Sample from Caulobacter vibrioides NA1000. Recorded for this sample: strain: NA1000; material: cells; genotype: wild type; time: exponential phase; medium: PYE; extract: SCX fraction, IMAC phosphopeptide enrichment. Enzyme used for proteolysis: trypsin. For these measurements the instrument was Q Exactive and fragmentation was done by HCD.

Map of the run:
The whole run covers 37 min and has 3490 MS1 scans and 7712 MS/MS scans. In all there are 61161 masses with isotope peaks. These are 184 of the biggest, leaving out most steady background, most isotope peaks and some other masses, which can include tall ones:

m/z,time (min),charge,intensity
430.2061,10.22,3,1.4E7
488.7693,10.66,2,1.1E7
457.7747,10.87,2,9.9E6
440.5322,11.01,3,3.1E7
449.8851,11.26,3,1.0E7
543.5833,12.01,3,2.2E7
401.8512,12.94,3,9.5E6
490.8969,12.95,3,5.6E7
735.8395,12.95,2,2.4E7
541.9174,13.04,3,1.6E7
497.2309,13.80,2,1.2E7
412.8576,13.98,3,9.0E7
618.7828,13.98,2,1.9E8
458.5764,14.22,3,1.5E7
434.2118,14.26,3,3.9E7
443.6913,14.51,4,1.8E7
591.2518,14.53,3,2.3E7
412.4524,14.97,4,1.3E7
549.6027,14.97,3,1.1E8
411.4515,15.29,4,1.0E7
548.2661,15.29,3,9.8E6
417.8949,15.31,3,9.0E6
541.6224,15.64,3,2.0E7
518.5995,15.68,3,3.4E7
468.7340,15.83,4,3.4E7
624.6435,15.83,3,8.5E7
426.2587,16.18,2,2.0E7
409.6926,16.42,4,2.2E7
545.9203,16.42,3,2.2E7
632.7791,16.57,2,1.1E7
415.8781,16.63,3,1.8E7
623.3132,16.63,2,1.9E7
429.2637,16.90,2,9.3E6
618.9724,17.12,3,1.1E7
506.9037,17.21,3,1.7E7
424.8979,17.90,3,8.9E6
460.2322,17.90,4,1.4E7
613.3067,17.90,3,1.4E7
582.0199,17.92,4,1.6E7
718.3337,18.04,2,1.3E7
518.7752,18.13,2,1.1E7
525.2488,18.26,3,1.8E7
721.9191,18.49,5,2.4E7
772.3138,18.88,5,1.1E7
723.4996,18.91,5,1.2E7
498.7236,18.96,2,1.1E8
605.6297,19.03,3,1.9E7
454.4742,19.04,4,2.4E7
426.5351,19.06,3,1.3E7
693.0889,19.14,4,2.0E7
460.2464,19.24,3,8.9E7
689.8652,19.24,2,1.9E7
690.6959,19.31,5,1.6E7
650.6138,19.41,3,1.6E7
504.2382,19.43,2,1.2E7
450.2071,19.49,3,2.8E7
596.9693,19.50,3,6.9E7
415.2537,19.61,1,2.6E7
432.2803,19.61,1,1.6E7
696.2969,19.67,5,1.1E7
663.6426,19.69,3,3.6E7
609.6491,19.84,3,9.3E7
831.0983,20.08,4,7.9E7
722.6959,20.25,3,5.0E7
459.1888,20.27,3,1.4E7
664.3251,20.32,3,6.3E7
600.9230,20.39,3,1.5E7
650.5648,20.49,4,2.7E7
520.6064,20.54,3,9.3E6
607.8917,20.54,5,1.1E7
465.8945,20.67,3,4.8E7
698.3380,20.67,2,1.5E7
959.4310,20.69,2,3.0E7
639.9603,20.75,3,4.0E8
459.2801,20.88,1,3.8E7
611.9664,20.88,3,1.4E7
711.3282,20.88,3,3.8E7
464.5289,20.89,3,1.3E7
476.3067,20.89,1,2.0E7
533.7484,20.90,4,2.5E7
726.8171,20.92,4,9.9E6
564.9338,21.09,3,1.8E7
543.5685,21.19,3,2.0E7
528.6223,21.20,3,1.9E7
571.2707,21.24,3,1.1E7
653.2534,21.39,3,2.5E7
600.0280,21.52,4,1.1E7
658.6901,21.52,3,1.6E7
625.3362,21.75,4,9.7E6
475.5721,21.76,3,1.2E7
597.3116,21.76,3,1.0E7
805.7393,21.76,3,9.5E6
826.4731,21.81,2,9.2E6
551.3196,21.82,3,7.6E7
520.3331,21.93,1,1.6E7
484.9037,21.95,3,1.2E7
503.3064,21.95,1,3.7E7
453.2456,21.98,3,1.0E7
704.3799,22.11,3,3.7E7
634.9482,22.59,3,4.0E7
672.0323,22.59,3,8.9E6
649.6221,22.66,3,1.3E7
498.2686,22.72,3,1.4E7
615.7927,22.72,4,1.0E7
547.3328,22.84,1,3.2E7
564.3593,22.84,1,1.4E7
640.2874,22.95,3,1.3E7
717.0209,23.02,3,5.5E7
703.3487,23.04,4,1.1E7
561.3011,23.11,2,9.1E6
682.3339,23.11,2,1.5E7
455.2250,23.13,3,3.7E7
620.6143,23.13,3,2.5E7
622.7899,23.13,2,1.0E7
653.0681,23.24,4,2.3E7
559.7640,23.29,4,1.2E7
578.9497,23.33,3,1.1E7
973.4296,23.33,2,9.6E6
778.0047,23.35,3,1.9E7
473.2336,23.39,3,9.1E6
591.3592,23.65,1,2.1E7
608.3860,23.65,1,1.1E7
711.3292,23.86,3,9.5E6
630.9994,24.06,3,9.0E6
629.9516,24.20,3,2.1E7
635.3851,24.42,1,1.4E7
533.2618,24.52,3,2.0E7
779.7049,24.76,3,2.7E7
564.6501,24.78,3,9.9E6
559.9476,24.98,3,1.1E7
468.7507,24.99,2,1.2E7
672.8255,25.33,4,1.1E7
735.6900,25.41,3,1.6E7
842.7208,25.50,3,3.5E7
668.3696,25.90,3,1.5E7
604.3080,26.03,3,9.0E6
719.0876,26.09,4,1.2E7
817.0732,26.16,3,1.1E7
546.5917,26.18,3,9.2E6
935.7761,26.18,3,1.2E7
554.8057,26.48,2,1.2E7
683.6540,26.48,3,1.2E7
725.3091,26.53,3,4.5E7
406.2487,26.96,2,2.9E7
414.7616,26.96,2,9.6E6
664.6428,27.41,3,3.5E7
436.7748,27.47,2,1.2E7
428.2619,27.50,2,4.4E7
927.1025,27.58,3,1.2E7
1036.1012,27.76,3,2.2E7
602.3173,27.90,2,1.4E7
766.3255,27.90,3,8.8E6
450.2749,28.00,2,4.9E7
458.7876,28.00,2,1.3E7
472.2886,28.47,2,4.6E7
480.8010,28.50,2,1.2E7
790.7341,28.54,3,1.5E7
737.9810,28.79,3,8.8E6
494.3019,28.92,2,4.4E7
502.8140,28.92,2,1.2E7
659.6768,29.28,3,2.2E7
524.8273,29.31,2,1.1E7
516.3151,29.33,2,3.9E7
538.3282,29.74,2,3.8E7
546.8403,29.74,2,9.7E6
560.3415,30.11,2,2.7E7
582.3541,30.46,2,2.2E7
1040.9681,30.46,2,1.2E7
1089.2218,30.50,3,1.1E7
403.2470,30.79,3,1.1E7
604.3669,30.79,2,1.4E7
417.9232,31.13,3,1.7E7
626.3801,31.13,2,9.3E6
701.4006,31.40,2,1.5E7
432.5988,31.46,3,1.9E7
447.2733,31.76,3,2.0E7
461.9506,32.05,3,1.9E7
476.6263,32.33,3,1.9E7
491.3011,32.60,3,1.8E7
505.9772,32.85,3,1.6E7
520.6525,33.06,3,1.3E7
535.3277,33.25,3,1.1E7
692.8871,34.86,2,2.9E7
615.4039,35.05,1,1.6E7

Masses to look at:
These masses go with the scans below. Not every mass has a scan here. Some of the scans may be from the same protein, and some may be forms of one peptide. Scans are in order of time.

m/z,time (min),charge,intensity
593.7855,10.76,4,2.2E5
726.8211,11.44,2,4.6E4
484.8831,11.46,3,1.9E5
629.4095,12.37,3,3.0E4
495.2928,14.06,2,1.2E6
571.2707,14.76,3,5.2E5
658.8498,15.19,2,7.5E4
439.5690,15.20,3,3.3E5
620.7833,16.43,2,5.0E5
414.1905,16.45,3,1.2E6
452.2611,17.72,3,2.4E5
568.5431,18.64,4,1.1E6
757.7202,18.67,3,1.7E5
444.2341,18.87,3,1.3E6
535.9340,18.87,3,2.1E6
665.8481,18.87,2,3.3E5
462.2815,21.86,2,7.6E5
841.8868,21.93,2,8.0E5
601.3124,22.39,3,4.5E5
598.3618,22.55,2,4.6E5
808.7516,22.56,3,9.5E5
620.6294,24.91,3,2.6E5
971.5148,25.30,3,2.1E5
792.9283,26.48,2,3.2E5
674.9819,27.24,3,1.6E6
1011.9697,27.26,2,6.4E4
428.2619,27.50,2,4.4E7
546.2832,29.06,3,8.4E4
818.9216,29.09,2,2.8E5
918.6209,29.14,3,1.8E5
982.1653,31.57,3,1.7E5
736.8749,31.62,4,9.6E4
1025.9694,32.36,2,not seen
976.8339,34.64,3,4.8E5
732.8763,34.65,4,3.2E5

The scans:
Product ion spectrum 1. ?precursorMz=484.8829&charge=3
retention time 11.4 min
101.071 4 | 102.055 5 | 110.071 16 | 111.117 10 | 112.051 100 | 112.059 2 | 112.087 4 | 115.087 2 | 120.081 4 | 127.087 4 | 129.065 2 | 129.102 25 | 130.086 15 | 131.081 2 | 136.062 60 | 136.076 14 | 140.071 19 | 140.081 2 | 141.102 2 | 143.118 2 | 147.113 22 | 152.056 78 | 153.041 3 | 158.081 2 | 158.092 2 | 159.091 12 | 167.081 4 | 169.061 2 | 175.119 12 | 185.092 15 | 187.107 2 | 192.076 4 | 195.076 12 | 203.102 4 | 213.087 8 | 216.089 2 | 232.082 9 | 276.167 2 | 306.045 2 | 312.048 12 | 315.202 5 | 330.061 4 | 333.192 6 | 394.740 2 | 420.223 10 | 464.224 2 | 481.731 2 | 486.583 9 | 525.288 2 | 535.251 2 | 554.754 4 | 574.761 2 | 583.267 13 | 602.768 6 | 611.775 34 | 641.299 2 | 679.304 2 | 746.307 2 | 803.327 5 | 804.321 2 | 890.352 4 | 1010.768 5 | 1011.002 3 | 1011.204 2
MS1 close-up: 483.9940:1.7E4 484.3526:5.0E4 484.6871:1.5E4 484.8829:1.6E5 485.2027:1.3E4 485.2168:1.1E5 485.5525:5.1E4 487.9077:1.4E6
What it could be:
- ETGGGRESGSDSWK (confidence 99%)
Source protein: aldehyde dehydrogenase (NAD(+)) (CCNA_01274, A0A0H3C7Q9)
Fragment annotation: 102.055 a1; 112.087 immonium R-17; 129.102 y1-18; 130.086 y1-17; 147.113 y1; 159.091 immonium W; 203.102 a2; 213.087 b2-18; 333.192 y2; 420.223 y3; 535.251 y4; 554.754 y10^2+; 583.267 y11^2+; 602.768 y12-18^2+; 611.775 y12^2+; 679.304 y6

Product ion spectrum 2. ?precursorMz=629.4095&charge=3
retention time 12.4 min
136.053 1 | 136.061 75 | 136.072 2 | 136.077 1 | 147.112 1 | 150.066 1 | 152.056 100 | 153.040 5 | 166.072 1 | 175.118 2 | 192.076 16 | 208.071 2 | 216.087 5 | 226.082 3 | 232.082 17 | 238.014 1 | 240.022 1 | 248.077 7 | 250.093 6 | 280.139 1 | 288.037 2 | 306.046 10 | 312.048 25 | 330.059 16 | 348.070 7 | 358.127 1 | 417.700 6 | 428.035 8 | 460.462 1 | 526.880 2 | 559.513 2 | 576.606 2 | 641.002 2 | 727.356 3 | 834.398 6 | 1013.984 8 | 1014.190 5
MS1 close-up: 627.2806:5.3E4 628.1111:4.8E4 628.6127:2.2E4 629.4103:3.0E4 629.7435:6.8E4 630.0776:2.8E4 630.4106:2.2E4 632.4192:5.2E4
What it could be: unidentified

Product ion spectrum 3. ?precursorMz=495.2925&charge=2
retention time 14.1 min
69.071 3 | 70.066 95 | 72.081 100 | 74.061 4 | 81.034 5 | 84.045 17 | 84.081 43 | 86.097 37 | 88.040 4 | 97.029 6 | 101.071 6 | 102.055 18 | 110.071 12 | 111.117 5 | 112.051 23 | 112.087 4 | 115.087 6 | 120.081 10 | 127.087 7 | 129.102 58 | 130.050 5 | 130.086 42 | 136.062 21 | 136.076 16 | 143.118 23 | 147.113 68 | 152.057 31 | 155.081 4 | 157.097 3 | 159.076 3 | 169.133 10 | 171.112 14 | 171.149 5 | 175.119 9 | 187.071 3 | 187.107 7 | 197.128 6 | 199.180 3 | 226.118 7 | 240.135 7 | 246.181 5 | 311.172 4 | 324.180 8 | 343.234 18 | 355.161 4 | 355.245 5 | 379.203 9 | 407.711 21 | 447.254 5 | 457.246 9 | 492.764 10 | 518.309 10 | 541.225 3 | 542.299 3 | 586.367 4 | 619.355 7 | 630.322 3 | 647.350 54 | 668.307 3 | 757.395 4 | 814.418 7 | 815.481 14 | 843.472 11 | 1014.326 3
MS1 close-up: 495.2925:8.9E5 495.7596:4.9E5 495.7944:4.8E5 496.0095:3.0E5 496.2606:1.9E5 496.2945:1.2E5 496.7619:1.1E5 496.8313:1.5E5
What it could be:
- RVVYEPVK (confidence 98%)
Source protein: NADH-quinone oxidoreductase subunit C (nuoC, Q9A6X2)
Fragment annotation: 70.066 immonium P; 72.081 immonium V; 84.045 immonium E-18; 84.081 immonium K-17; 102.055 immonium E; 112.087 immonium R-17; 129.102 y1-18; 130.086 y1-17; 136.076 immonium Y; 147.113 y1; 169.133 internal PV-28; 197.128 internal PV; 246.181 y2; 324.180 b5^2+; 343.234 y3; 355.245 b3; 518.309 b4; 619.355 a5; 630.322 b5-17; 647.350 b5; 815.481 a7; 843.472 b7

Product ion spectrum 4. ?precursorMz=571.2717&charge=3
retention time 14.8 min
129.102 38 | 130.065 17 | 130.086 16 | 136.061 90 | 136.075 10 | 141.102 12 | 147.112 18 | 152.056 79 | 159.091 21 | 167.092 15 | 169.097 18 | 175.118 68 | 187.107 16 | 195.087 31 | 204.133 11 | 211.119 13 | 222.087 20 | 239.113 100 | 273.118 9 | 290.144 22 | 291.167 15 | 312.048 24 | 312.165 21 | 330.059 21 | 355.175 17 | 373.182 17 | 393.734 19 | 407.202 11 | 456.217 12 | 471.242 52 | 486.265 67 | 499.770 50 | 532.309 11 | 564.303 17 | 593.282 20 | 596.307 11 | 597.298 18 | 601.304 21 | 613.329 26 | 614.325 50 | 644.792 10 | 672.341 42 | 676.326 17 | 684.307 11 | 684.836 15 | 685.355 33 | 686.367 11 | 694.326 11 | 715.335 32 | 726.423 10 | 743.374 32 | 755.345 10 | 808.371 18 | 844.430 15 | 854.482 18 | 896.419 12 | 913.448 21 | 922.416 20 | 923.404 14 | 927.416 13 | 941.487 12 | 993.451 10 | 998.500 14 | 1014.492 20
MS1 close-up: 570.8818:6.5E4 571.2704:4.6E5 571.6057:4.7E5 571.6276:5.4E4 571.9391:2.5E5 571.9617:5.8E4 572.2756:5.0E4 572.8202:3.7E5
What it could be:
- THPAWTGGNAQLMDRG (confidence 85%)
Source protein: Large ribosomal subunit protein bL31 (rpmE, B8H4M5)
Fragment annotation: 159.091 immonium W; 211.119 a2; 239.113 b2; 407.202 b4; 593.282 b5; 644.792 y12-17^2+; 694.326 b6; 808.371 b8; 922.416 b9; 993.451 b10

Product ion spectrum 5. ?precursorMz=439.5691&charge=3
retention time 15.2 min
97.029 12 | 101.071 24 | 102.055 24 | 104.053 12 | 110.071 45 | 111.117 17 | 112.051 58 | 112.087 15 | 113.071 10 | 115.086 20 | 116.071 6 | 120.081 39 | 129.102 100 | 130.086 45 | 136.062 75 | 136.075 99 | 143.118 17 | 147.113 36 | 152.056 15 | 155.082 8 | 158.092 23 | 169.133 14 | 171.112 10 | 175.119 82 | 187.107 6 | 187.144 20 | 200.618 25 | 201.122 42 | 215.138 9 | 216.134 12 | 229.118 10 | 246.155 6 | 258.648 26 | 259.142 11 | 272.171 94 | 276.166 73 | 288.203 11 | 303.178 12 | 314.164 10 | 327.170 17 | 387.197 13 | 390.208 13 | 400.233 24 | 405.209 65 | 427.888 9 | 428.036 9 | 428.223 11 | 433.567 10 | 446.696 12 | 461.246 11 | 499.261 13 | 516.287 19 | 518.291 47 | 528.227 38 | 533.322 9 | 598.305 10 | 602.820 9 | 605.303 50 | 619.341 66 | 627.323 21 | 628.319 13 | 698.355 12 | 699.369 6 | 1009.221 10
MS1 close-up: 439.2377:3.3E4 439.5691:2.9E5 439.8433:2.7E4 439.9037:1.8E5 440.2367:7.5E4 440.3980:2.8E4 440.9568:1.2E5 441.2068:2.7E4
What it could be:
- DLRNQATIETR (confidence 99%)
Source protein: Parvulin-like PPIase (CCNA_01759, A0A0H3C8Y4)
Fragment annotation: 101.071 immonium Q; 102.055 immonium E; 112.087 immonium R-17; 158.092 y1-17; 175.119 y1; 201.122 a2; 229.118 b2; 259.142 y2-17; 276.166 y2; 314.164 b5^2+; 387.197 y3-18; 405.209 y3; 433.567 prec-18^3+; 499.261 b4; 518.291 y4; 619.341 y5; 627.323 b5; 698.355 b6

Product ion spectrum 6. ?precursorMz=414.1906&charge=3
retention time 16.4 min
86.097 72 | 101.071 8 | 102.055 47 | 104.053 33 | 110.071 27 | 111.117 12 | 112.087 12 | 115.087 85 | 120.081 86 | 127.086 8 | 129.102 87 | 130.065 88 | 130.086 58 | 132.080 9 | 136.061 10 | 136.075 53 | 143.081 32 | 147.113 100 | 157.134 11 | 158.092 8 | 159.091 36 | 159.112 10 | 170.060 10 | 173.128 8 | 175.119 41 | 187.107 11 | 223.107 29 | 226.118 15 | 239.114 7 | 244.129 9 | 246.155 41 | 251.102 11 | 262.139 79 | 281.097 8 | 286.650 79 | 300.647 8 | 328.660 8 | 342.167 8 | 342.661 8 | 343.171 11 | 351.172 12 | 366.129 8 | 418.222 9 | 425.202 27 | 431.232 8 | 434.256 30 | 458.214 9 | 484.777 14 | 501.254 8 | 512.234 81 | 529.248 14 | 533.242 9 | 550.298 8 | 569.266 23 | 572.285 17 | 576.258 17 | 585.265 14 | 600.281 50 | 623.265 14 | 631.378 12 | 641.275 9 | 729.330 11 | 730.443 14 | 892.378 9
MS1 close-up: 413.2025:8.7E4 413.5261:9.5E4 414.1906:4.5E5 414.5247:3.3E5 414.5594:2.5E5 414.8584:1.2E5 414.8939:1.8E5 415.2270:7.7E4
What it could be:
- AARDWESYDK (confidence 99%)
Source protein: Urocanate hydratase (hutU, B8H2R9)
Fragment annotation: 102.055 immonium E; 112.087 immonium R-17; 115.087 a2; 129.102 y1-18; 130.086 y1-17; 136.075 immonium Y; 143.081 b2; 147.113 y1; 159.091 immonium W; 244.129 y2-18; 262.139 y2; 300.647 b5^2+; 343.171 internal ARD; 366.129 internal SYD; 425.202 y3; 458.214 internal RDW; 512.234 y4; 529.248 internal ARDW; 576.258 y9-18^2+; 585.265 y9^2+; 623.265 y5-18; 641.275 y5; 729.330 b6

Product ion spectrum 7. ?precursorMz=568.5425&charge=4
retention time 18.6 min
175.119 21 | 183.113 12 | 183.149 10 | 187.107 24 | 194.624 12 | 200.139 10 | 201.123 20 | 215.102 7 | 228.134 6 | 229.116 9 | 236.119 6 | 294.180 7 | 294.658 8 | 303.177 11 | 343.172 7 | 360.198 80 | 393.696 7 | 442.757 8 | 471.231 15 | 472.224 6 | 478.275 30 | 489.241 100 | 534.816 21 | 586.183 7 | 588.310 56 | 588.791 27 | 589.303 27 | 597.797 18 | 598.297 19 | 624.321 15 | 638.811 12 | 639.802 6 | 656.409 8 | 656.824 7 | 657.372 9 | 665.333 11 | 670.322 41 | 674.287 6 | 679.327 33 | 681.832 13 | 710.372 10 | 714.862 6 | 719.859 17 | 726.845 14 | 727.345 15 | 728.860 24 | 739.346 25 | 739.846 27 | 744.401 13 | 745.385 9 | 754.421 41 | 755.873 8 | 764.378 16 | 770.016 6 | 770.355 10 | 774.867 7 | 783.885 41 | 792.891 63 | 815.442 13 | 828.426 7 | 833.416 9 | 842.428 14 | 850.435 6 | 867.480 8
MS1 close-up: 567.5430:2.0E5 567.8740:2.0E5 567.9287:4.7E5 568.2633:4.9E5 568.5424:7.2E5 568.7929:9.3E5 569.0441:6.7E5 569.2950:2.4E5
What it could be:
- ETVAHDTVRGQYVAGVVEGGAR (confidence 99%)
Source protein: Glucose-6-phosphate 1-dehydrogenase (zwf, A0A0H3C940)
Fragment annotation: 175.119 y1; 183.113 internal TV-18; 201.123 internal TV; 228.134 internal VAG; 229.116 internal VE; 236.119 y5-18^2+; 294.658 y6^2+; 303.177 y3; 343.172 y4-17; 360.198 y4; 471.231 y5-18; 489.241 y5; 588.310 y6; 588.791 b11-18^2+; 597.797 b11^2+; 598.297 b11^2+ 13C; 624.321 y18^3+; 670.322 b12-18^2+; 679.327 b12^2+; 719.859 b13-18^2+; 728.860 b13^2+; 744.401 y8; 755.873 b14-17^2+; 764.378 b14^2+; 783.885 b15-18^2+; 792.891 b15^2+; 815.442 y9; 833.416 b16-18^2+; 842.428 b16^2+

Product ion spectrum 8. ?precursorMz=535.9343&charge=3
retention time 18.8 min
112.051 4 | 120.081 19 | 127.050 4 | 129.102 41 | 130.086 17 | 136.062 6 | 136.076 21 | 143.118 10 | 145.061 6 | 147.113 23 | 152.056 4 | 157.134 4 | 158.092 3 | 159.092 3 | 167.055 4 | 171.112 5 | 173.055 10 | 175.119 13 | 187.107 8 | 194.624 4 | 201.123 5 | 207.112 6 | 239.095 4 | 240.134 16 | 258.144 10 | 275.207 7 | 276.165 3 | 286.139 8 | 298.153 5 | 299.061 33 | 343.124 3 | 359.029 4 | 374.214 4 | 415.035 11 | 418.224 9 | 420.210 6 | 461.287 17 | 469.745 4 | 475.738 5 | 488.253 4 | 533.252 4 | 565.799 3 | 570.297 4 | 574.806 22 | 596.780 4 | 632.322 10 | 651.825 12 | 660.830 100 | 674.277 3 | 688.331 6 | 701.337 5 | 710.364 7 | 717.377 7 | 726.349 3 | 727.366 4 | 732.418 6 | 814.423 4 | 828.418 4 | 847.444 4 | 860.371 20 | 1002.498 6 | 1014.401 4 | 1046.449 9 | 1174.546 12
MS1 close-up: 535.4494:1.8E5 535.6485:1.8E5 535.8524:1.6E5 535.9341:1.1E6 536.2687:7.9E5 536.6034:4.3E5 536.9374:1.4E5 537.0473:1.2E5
What it could be:
- DGIGDSTLDRDWKK (confidence 99%)
Source protein: DUF1697 domain-containing protein (CCNA_02193, A0A0H3C982)
Fragment annotation: 129.102 y1-18; 130.086 y1-17; 143.118 internal GI-28; 145.061 a2; 147.113 y1; 159.092 immonium W; 171.112 internal GI; 173.055 b2; 258.144 a3; 275.207 y2; 286.139 b3; 461.287 y3; 565.799 y9-18^2+; 574.806 y9^2+; 632.322 y10^2+; 651.825 y11-18^2+; 660.830 y11^2+; 717.377 y12^2+; 732.418 y5; 847.444 y6

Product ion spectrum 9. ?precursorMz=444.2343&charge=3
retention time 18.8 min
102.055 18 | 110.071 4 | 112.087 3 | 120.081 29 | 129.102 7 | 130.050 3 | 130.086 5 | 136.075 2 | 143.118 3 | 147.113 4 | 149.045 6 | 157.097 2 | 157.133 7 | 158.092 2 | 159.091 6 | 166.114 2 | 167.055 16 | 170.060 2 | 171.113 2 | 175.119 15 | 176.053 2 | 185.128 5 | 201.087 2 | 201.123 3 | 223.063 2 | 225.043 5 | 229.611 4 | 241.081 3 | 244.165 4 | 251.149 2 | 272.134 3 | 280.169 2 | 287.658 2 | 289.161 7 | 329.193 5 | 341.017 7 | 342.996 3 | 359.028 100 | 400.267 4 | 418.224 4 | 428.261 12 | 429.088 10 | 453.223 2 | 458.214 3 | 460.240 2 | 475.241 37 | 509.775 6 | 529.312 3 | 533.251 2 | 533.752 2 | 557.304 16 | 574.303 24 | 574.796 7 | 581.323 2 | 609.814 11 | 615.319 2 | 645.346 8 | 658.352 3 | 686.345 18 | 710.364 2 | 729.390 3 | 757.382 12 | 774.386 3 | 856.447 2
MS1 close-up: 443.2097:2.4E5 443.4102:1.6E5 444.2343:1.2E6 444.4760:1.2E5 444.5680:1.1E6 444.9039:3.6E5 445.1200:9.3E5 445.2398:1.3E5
What it could be:
- RATVEEAVWNR (confidence 99%)
Source protein: Glucose-6-phosphate 1-dehydrogenase (zwf, A0A0H3C940)
Fragment annotation: 102.055 immonium E; 112.087 immonium R-17; 158.092 y1-17; 159.091 immonium W; 175.119 y1; 229.611 y3-17^2+; 272.134 y2-17; 287.658 y4^2+; 289.161 y2; 329.193 b3; 400.267 a4; 428.261 b4; 458.214 y3-17; 475.241 y3; 529.312 a5; 557.304 b5; 574.303 y4; 645.346 y5; 658.352 a6; 686.345 b6; 729.390 a7; 757.382 b7; 774.386 y6; 856.447 b8

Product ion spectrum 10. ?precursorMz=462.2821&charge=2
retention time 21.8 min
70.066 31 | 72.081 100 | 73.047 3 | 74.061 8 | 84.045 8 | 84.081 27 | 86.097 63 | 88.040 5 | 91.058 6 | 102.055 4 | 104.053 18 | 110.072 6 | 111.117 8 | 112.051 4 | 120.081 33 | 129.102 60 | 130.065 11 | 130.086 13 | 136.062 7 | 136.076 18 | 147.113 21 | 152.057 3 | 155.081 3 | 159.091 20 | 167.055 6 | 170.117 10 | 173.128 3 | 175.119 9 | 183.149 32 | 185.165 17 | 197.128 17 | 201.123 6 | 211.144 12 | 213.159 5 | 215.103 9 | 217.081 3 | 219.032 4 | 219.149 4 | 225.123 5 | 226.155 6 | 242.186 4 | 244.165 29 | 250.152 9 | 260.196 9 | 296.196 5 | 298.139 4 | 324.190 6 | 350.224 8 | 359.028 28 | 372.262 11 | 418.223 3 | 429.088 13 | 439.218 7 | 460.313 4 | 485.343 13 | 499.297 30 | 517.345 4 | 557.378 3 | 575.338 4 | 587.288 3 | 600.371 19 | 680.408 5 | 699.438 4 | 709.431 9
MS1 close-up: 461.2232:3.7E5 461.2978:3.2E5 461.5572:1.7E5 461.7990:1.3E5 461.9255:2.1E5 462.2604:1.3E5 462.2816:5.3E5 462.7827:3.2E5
What it could be:
- (pyro)-QLVDLKPK (confidence 99%)
Source protein: Parvulin-like PPIase (CCNA_01759, A0A0H3C8Y4)
Fragment annotation: 70.066 immonium P; 72.081 immonium V; 84.045 a1; 84.081 immonium K-17; 86.097 immonium L/I; 88.040 immonium D; 129.102 y1-18; 130.086 y1-17; 147.113 y1; 185.165 internal LV-28; 197.128 a2; 213.159 internal LV; 215.103 internal VD; 225.123 b2; 226.155 y2-18; 242.186 internal LK; 244.165 y2; 296.196 a3; 324.190 b3; 350.224 y6^2+; 372.262 y3; 439.218 b4; 485.343 y4; 600.371 y5; 699.438 y6

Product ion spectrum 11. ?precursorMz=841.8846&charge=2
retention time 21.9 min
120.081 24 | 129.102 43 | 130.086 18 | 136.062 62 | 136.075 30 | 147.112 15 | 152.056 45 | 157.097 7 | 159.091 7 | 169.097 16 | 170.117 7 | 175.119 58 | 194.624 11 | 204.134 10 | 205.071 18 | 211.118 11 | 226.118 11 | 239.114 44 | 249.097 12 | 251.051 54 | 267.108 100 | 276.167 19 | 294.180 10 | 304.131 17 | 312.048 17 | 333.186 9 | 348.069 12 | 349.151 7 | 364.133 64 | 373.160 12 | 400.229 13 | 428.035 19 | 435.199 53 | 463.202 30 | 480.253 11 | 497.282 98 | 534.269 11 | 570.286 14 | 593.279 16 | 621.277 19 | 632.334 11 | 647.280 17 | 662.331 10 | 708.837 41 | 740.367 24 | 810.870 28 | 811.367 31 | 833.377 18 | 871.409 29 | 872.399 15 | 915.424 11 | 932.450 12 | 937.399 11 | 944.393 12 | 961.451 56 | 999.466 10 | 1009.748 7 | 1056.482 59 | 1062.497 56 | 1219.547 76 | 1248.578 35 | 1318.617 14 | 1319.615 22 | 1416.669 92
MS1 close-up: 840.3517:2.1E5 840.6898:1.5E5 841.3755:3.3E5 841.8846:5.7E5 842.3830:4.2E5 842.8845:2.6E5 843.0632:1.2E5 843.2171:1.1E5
What it could be:
- (fo)-THPAWTGGNAQLMDR (confidence 80%)
Source protein: Large ribosomal subunit protein bL31 (rpmE, B8H4M5), if the peptide is right
Fragment annotation: 159.091 immonium W; 175.119 y1; 239.114 a2; 249.097 b2-18; 267.108 b2; 435.199 b4; 534.269 y4; 593.279 a5; 621.277 b5; 662.331 y5; 708.837 y13^2+; 833.377 prec-17^2+; 961.451 y9; 1062.497 y10; 1248.578 y11; 1319.615 y12; 1416.669 y13

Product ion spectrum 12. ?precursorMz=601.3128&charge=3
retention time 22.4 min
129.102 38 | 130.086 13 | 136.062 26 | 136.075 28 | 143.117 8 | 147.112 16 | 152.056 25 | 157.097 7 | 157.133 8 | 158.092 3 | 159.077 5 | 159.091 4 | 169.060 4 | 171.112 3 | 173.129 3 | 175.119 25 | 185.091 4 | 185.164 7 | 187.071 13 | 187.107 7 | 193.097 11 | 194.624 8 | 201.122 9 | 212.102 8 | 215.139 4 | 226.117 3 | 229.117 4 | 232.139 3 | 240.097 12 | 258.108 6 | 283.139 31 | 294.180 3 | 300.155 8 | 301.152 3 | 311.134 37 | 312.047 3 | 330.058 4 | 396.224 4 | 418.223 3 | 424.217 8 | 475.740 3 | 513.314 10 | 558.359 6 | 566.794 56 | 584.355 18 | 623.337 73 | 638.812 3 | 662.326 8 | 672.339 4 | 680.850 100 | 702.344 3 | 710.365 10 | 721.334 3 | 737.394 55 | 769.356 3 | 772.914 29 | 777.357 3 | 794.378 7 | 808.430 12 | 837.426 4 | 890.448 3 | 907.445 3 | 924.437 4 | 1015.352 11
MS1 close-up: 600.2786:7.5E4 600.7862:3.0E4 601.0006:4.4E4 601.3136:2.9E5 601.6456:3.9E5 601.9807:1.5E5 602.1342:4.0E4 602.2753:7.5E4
What it could be:
- EGAALDIGGYRDAPAGLR (confidence 99%)
Source protein: phosphoserine transaminase (CCNA_03323, A0A0H3CCZ2)
Fragment annotation: 136.075 immonium Y; 143.117 internal IG-28; 158.092 y1-17; 159.077 a2; 169.060 b2-18; 171.112 internal IG; 175.119 y1; 187.071 b2; 201.122 internal LD-28; 226.117 internal PAG; 229.117 internal LD; 240.097 b3-18; 258.108 b3; 300.155 internal ALD; 311.134 b4-18; 424.217 b5-18; 513.314 y5; 566.794 y11^2+; 584.355 y6; 623.337 y12^2+; 672.339 y13-17^2+; 680.850 y13^2+; 737.394 y14^2+; 772.914 y15^2+; 808.430 y16^2+

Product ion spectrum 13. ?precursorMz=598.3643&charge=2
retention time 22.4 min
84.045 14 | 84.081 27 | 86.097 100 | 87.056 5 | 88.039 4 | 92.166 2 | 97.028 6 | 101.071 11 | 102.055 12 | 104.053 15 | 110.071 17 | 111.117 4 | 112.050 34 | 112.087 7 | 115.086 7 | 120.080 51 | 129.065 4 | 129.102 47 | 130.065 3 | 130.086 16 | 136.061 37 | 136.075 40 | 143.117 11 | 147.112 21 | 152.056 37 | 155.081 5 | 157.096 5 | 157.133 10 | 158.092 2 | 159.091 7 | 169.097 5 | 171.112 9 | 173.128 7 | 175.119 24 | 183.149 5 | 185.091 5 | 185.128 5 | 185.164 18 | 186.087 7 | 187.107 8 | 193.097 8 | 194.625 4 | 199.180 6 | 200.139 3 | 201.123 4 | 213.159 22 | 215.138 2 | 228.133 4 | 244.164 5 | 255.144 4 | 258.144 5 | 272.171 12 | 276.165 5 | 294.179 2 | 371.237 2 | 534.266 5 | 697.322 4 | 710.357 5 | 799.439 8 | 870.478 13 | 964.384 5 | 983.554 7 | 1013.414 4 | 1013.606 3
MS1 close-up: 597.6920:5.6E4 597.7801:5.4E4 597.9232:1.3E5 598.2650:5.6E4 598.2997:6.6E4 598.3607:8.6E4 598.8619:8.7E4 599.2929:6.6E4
What it could be:
- VLIANSNLVPR (confidence 99%)
Source protein: Urocanate hydratase (hutU, B8H2R9)
Fragment annotation: 86.097 immonium L/I; 87.056 immonium N; 112.087 immonium R-17; 158.092 y1-17; 175.119 y1; 185.164 a2; 213.159 b2; 255.144 y2-17; 272.171 y2; 371.237 y3; 799.439 y7; 870.478 y8; 983.554 y9

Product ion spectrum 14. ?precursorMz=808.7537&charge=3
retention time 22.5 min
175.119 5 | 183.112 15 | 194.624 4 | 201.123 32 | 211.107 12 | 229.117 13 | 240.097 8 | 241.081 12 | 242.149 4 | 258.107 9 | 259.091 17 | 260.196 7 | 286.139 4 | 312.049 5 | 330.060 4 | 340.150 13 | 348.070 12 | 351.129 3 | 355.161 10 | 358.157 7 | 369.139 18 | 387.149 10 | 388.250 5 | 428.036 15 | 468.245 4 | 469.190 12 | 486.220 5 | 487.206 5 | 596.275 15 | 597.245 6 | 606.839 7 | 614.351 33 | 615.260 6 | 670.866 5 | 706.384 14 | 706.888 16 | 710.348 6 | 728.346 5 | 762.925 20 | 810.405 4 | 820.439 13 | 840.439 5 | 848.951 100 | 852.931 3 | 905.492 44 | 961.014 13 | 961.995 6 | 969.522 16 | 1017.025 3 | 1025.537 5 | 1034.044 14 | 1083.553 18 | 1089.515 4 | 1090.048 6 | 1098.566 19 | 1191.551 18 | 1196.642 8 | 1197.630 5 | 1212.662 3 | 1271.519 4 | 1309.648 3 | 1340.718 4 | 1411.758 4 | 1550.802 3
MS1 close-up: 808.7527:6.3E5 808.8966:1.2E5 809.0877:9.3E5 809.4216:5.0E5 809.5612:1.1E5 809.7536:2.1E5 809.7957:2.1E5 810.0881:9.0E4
What it could be:
- EVEEQIGDIAQSNRLQPEQLK (confidence 99%)
Source protein: Parvulin-like PPIase (CCNA_01759, A0A0H3C8Y4)
Fragment annotation: 201.123 a2; 211.107 b2-18; 229.117 b2; 240.097 internal EQ-18; 241.081 internal EE-18; 242.149 internal QI; 258.107 internal EQ; 259.091 internal EE; 260.196 y2; 286.139 internal IGD; 340.150 b3-18; 355.161 internal QPE; 358.157 b3; 369.139 internal EEQ-18; 387.149 internal EEQ; 388.250 y3; 468.245 internal LQPE; 469.190 b4-18; 486.220 internal VEEQ; 487.206 b4; 597.245 b5-18; 606.839 y10^2+; 614.351 y5; 615.260 b5; 670.866 y11^2+; 706.384 y12^2+; 706.888 y12^2+ 13C; 728.346 b6; 762.925 y13^2+; 820.439 y14^2+; 840.439 y15-17^2+; 848.951 y15^2+; 905.492 y16^2+; 961.014 y17-17^2+; 969.522 y17^2+; 1025.537 y18-17^2+; 1034.044 y18^2+; 1090.048 y19-17^2+; 1098.566 y19^2+; 1212.662 y10; 1340.718 y11; 1411.758 y12

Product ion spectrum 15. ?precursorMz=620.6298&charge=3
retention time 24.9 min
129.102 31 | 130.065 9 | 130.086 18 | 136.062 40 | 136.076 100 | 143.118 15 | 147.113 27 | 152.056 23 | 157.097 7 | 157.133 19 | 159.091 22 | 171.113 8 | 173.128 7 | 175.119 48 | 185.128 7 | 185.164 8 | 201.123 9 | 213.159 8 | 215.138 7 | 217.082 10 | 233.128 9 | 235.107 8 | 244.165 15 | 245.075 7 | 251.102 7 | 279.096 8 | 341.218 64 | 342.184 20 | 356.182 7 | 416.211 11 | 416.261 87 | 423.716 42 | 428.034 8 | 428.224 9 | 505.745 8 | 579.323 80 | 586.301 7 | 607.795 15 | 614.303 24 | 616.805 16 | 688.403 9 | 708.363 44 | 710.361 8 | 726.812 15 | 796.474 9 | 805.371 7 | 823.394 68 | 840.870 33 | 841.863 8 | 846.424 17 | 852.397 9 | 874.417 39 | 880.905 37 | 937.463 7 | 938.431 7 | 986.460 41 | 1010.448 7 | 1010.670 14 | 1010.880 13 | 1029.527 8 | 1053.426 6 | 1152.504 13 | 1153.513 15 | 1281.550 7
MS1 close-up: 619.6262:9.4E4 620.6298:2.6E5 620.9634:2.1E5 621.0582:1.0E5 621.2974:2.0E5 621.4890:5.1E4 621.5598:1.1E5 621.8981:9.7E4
What it could be:
- VGDRWPYYDEYGALR (confidence 99%)
Source protein: Glucose-6-phosphate 1-dehydrogenase (zwf, A0A0H3C940)
Fragment annotation: 129.102 a2; 136.076 immonium Y; 157.097 b2; 157.133 internal AL-28; 159.091 immonium W; 175.119 y1; 185.128 internal AL; 217.082 internal DE-28; 245.075 internal DE; 251.102 internal YD-28; 279.096 internal YD; 356.182 b6^2+; 416.261 y4; 428.224 b4; 579.323 y5; 614.303 b5; 708.363 y6; 823.394 y7; 846.424 a7; 852.397 y13^2+; 874.417 b7; 880.905 y14^2+; 986.460 y8; 1152.504 b9; 1153.513 b9 13C; 1281.550 b10

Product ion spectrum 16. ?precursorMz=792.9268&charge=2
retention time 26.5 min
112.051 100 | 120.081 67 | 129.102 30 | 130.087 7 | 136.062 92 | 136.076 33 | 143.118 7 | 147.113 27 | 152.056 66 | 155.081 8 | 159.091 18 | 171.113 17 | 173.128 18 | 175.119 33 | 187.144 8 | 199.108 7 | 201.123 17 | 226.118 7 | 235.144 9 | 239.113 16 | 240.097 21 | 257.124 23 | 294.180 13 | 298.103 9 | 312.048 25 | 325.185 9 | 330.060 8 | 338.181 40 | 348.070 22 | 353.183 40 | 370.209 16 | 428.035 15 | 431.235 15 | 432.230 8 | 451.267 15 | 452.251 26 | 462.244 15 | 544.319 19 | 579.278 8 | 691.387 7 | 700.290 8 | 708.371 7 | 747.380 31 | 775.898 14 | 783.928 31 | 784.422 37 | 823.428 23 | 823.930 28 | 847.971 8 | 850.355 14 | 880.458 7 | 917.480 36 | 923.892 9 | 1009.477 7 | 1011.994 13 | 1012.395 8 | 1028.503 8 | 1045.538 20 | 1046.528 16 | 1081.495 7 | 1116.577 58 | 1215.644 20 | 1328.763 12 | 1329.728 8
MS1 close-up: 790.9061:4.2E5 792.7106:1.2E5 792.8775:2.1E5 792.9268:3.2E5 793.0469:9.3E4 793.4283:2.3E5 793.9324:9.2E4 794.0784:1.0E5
What it could be:
- QQLVAQGIGLDTWR (confidence 99%)
Source protein: Parvulin-like PPIase (CCNA_01759, A0A0H3C8Y4)
Fragment annotation: 159.091 immonium W; 175.119 y1; 239.113 b2-18; 240.097 b2-17; 257.124 b2; 353.183 b3-17; 370.209 b3; 451.267 b4-18; 452.251 b4-17; 462.244 y3; 708.371 b7-17; 747.380 y6; 783.928 prec-18^2+; 784.422 prec-17^2+; 917.480 y8; 1028.503 y9-17; 1045.538 y9; 1116.577 y10; 1215.644 y11

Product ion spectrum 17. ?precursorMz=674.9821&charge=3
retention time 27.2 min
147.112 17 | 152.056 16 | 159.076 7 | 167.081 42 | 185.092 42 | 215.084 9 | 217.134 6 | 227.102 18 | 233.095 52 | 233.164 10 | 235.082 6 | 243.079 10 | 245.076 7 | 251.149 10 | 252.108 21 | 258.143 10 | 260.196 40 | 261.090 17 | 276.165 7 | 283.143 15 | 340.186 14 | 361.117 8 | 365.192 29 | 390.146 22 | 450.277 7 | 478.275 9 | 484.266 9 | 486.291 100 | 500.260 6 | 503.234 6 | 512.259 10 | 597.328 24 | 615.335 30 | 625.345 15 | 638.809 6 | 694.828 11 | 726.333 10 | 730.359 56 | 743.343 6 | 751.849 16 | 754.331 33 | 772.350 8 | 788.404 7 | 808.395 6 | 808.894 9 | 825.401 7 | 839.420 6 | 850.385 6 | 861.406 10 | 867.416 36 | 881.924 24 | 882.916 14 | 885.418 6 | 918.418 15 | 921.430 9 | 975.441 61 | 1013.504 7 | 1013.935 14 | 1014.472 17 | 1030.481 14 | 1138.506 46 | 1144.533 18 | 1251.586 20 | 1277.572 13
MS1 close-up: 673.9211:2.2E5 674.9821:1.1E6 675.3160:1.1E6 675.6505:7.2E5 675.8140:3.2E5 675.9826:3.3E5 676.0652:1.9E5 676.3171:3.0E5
What it could be:
- EMFLNHLYGGMDEPELK (confidence 99%)
Source protein: Cell cycle transcriptional regulator CtrA (ctrA, B8H358)
Fragment annotation: 147.112 y1; 227.102 internal EP; 233.095 a2; 243.079 b2-18; 245.076 internal DE; 251.149 internal HL; 252.108 internal NH; 260.196 y2; 261.090 b2; 340.186 internal PEL; 361.117 internal GGMD; 365.192 internal LNH; 390.146 b3-18; 478.275 internal LNHL; 486.291 y4; 503.234 b4-18; 512.259 internal FLNH; 597.328 y5-18; 615.335 y5; 694.828 y12^2+; 730.359 y6; 743.343 y13-17^2+; 751.849 y13^2+; 754.331 b6-18; 772.350 b6; 808.395 y14^2+; 808.894 y14^2+ 13C; 861.406 y7; 867.416 b7-18; 881.924 y15^2+; 885.418 b7; 918.418 y8; 975.441 y9; 1030.481 b8-18; 1138.506 y10; 1144.533 b10-18; 1251.586 y11

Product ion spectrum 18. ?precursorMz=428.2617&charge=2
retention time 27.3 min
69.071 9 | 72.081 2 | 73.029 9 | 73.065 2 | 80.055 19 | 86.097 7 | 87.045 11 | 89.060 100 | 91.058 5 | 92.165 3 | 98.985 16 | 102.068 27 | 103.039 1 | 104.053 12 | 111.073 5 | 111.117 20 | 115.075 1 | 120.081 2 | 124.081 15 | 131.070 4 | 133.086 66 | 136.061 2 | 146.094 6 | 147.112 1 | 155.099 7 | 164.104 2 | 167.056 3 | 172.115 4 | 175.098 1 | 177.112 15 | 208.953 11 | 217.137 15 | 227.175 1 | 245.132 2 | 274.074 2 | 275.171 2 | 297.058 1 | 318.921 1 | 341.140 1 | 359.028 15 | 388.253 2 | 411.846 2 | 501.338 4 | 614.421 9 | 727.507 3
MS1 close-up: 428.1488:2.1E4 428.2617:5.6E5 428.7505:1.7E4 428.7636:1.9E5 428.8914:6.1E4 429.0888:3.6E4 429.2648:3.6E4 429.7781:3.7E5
What it could be: no peptide assigned

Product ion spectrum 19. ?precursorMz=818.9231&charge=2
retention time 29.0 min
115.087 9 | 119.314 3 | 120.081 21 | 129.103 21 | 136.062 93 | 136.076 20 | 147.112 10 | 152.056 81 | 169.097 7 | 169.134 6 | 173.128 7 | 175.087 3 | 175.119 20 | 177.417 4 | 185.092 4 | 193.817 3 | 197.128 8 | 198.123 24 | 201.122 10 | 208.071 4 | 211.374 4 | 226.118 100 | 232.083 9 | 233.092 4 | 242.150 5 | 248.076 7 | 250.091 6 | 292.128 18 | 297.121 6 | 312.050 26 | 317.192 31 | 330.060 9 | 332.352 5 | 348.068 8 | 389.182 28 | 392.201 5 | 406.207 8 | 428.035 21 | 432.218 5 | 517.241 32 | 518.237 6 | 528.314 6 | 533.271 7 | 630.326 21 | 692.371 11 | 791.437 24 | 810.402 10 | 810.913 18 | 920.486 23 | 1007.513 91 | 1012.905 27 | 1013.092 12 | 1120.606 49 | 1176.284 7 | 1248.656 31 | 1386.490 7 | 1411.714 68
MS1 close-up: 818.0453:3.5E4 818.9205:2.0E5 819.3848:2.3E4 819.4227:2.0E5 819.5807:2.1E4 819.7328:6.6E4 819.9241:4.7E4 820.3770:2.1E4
What it could be:
- PQYQISEVFLDAAR (confidence 99%)
Source protein: Parvulin-like PPIase (CCNA_01759, A0A0H3C8Y4)
Fragment annotation: 120.081 immonium F; 136.076 immonium Y; 173.128 internal IS-28; 175.119 y1; 198.123 a2; 201.122 internal IS; 226.118 b2; 242.150 internal QI; 292.128 internal QY; 317.192 y3; 389.182 b3; 432.218 y4; 517.241 b4; 533.271 internal QYQI; 630.326 b5; 692.371 y6; 791.437 y7; 810.402 prec-17^2+; 920.486 y8; 1007.513 y9; 1120.606 y10; 1248.656 y11; 1411.714 y12

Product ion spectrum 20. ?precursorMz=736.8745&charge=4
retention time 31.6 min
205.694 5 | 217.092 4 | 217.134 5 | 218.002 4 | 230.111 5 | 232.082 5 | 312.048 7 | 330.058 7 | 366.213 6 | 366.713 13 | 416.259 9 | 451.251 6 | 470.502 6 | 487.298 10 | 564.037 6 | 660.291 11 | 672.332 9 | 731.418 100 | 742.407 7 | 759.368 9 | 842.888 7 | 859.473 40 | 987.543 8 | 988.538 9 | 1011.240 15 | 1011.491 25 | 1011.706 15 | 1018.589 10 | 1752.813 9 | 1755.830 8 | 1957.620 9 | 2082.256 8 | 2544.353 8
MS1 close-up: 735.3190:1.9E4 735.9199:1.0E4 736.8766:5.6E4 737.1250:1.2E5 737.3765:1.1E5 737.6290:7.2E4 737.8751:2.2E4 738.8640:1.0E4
What it could be:
- VGGM(ox)EVAVNGATQLINQMQQGAPFAAVAR (confidence 90%)
Source protein: Parvulin-like PPIase (CCNA_01759, A0A0H3C8Y4)
Fragment annotation: 230.111 internal TQ; 366.213 y7^2+; 416.259 y4; 487.298 y5; 660.291 b7; 731.418 y7; 759.368 b8; 859.473 y9; 987.543 y10; 988.538 y10 13C

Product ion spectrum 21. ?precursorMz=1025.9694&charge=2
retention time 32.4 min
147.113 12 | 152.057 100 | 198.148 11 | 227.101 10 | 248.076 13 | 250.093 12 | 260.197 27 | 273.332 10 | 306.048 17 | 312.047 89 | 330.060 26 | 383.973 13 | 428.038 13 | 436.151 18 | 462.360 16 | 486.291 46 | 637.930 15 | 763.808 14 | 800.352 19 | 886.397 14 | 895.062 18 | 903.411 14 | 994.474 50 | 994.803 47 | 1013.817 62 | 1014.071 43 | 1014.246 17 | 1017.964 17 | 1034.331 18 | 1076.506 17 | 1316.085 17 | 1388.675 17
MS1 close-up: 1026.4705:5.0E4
What it could be:
- (fo)-EMFLNHLYGGMDEPELK (confidence 35%)
Source protein: Cell cycle transcriptional regulator CtrA (ctrA, B8H358), if the peptide is right
Fragment annotation: 147.113 y1; 260.197 y2; 436.151 b3; 486.291 y4; 800.352 b6; 1076.506 b8; 1388.675 y12

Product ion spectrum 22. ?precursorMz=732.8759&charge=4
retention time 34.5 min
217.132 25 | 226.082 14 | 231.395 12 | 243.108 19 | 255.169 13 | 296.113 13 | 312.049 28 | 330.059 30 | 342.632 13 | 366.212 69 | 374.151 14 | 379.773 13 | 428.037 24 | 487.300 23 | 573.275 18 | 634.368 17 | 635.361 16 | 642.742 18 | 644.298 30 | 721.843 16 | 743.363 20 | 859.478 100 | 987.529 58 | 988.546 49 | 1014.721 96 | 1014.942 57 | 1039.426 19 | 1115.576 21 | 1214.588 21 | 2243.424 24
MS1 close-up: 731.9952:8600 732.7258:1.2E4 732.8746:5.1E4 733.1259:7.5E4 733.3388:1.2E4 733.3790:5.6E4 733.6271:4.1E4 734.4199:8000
Compared with scan 20, the neutral mass is about 15.99 Da lighter. Recurring here: that scan's y5, y7^2+, y9 and y10. Moved by the same mass: scan 20's b7 to 644.298, b8 to 743.363.
What it could be:
- VGGMEVAVNGATQLINQMQQGAPFAAVAR (confidence 90%)
Source protein: Parvulin-like PPIase (CCNA_01759, A0A0H3C8Y4)
Fragment annotation: 243.108 internal NQ; 366.212 y7^2+; 374.151 internal NQM; 487.300 y5; 573.275 b6; 634.368 y6; 644.298 b7; 743.363 b8; 859.478 y9; 987.529 y10; 1115.576 y11; 1214.588 b13

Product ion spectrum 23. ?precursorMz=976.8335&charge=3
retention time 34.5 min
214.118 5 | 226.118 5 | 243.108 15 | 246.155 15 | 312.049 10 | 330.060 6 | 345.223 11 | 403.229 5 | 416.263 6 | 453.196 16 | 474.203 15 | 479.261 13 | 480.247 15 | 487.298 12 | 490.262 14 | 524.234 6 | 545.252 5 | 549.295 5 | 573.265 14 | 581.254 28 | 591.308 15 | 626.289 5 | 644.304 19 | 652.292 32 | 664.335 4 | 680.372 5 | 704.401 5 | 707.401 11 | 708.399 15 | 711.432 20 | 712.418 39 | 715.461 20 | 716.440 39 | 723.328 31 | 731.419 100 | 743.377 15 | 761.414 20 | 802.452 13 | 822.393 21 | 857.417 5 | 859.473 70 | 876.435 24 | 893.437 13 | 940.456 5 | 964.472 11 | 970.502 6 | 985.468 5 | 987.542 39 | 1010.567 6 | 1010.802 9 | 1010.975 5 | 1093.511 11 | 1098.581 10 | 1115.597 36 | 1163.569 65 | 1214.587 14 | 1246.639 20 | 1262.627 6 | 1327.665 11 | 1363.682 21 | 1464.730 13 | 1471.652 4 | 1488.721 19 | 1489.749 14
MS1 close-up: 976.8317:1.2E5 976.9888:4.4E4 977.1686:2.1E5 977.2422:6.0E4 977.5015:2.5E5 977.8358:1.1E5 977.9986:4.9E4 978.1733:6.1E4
The same neutral mass as scan 22, at another charge and at about the same time. The peaks in common include scan 22's b6, b7, b8, b13, y5, y9, y10 and y11.
What it could be:
- VGGMEVAVNGATQLINQMQQGAPFAAVAR (confidence 99%)
Source protein: Parvulin-like PPIase (CCNA_01759, A0A0H3C8Y4)
Fragment annotation: 214.118 b3; 226.118 internal GAP; 243.108 internal NQ; 246.155 y2; 345.223 y3; 416.263 y4; 474.203 b5; 487.298 y5; 573.265 b6; 626.289 b7-18; 644.304 b7; 731.419 y7; 743.377 b8; 802.452 y8; 857.417 b9; 859.473 y9; 970.502 y10-17; 985.468 b11; 987.542 y10; 1098.581 y11-17; 1115.597 y11; 1214.587 b13; 1246.639 y12; 1327.665 b14; 1488.721 y14

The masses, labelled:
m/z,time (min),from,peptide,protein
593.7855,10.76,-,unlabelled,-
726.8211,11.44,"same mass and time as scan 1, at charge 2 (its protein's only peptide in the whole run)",ETGGGRESGSDSWK,aldehyde dehydrogenase (NAD(+)) (A0A0H3C7Q9) (rests on one peptide)
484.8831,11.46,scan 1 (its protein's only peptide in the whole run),ETGGGRESGSDSWK,aldehyde dehydrogenase (NAD(+)) (A0A0H3C7Q9) (rests on one peptide)
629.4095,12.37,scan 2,unlabelled,-
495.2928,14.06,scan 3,RVVYEPVK,nuoC
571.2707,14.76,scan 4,THPAWTGGNAQLMDRG,rpmE
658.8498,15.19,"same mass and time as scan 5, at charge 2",DLRNQATIETR,Parvulin-like PPIase (A0A0H3C8Y4)
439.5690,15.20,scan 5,DLRNQATIETR,Parvulin-like PPIase (A0A0H3C8Y4)
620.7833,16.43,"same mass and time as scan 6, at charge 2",AARDWESYDK,hutU
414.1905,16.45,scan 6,AARDWESYDK,hutU
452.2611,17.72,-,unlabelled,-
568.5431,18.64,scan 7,ETVAHDTVRGQYVAGVVEGGAR,zwf
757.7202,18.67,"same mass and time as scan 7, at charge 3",ETVAHDTVRGQYVAGVVEGGAR,zwf
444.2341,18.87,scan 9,RATVEEAVWNR,zwf
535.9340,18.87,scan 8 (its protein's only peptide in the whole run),DGIGDSTLDRDWKK,DUF1697 domain-containing protein (A0A0H3C982) (rests on one peptide)
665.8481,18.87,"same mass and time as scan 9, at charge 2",RATVEEAVWNR,zwf
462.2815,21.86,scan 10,(pyro)-QLVDLKPK,Parvulin-like PPIase (A0A0H3C8Y4)
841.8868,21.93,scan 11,(fo)-THPAWTGGNAQLMDR (uncertain),"rpmE, if the peptide is right"
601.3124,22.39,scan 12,EGAALDIGGYRDAPAGLR,phosphoserine transaminase (A0A0H3CCZ2)
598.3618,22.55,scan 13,VLIANSNLVPR,hutU
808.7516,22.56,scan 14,EVEEQIGDIAQSNRLQPEQLK,Parvulin-like PPIase (A0A0H3C8Y4)
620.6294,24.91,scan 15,VGDRWPYYDEYGALR,zwf
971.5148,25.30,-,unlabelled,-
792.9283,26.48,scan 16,QQLVAQGIGLDTWR,Parvulin-like PPIase (A0A0H3C8Y4)
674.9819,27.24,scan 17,EMFLNHLYGGMDEPELK,ctrA
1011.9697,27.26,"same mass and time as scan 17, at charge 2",EMFLNHLYGGMDEPELK,ctrA
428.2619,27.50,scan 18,"likely an ethoxylated polymer, one of a series 44.026 Da apart in neutral mass",-
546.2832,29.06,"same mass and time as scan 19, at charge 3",PQYQISEVFLDAAR,Parvulin-like PPIase (A0A0H3C8Y4)
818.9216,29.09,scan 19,PQYQISEVFLDAAR,Parvulin-like PPIase (A0A0H3C8Y4)
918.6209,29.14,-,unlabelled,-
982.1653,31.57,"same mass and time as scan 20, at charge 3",VGGM(ox)EVAVNGATQLINQMQQGAPFAAVAR,Parvulin-like PPIase (A0A0H3C8Y4)
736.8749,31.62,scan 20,VGGM(ox)EVAVNGATQLINQMQQGAPFAAVAR,Parvulin-like PPIase (A0A0H3C8Y4)
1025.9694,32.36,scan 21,(fo)-EMFLNHLYGGMDEPELK (only a guess),"ctrA, if the peptide is right"
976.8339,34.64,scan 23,VGGMEVAVNGATQLINQMQQGAPFAAVAR,Parvulin-like PPIase (A0A0H3C8Y4)
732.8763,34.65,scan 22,VGGMEVAVNGATQLINQMQQGAPFAAVAR,Parvulin-like PPIase (A0A0H3C8Y4)

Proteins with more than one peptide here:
- Scans 5, 10, 14, 16, 19, 20, 22 and 23: 6 peptides of Parvulin-like PPIase (CCNA_01759, A0A0H3C8Y4). These scans cover residues 129-163, 205-247, 336-343 and 439-449 of its 449 residues.
- Scans 6 and 13: 2 peptides of Urocanate hydratase (hutU, B8H2R9). These scans cover residues 56-65 and 99-109 of its 554 residues.
- Scans 7, 9 and 15: 3 peptides of Glucose-6-phosphate 1-dehydrogenase (zwf, A0A0H3C940). These scans cover residues 72-82, 219-233 and 277-298 of its 487 residues.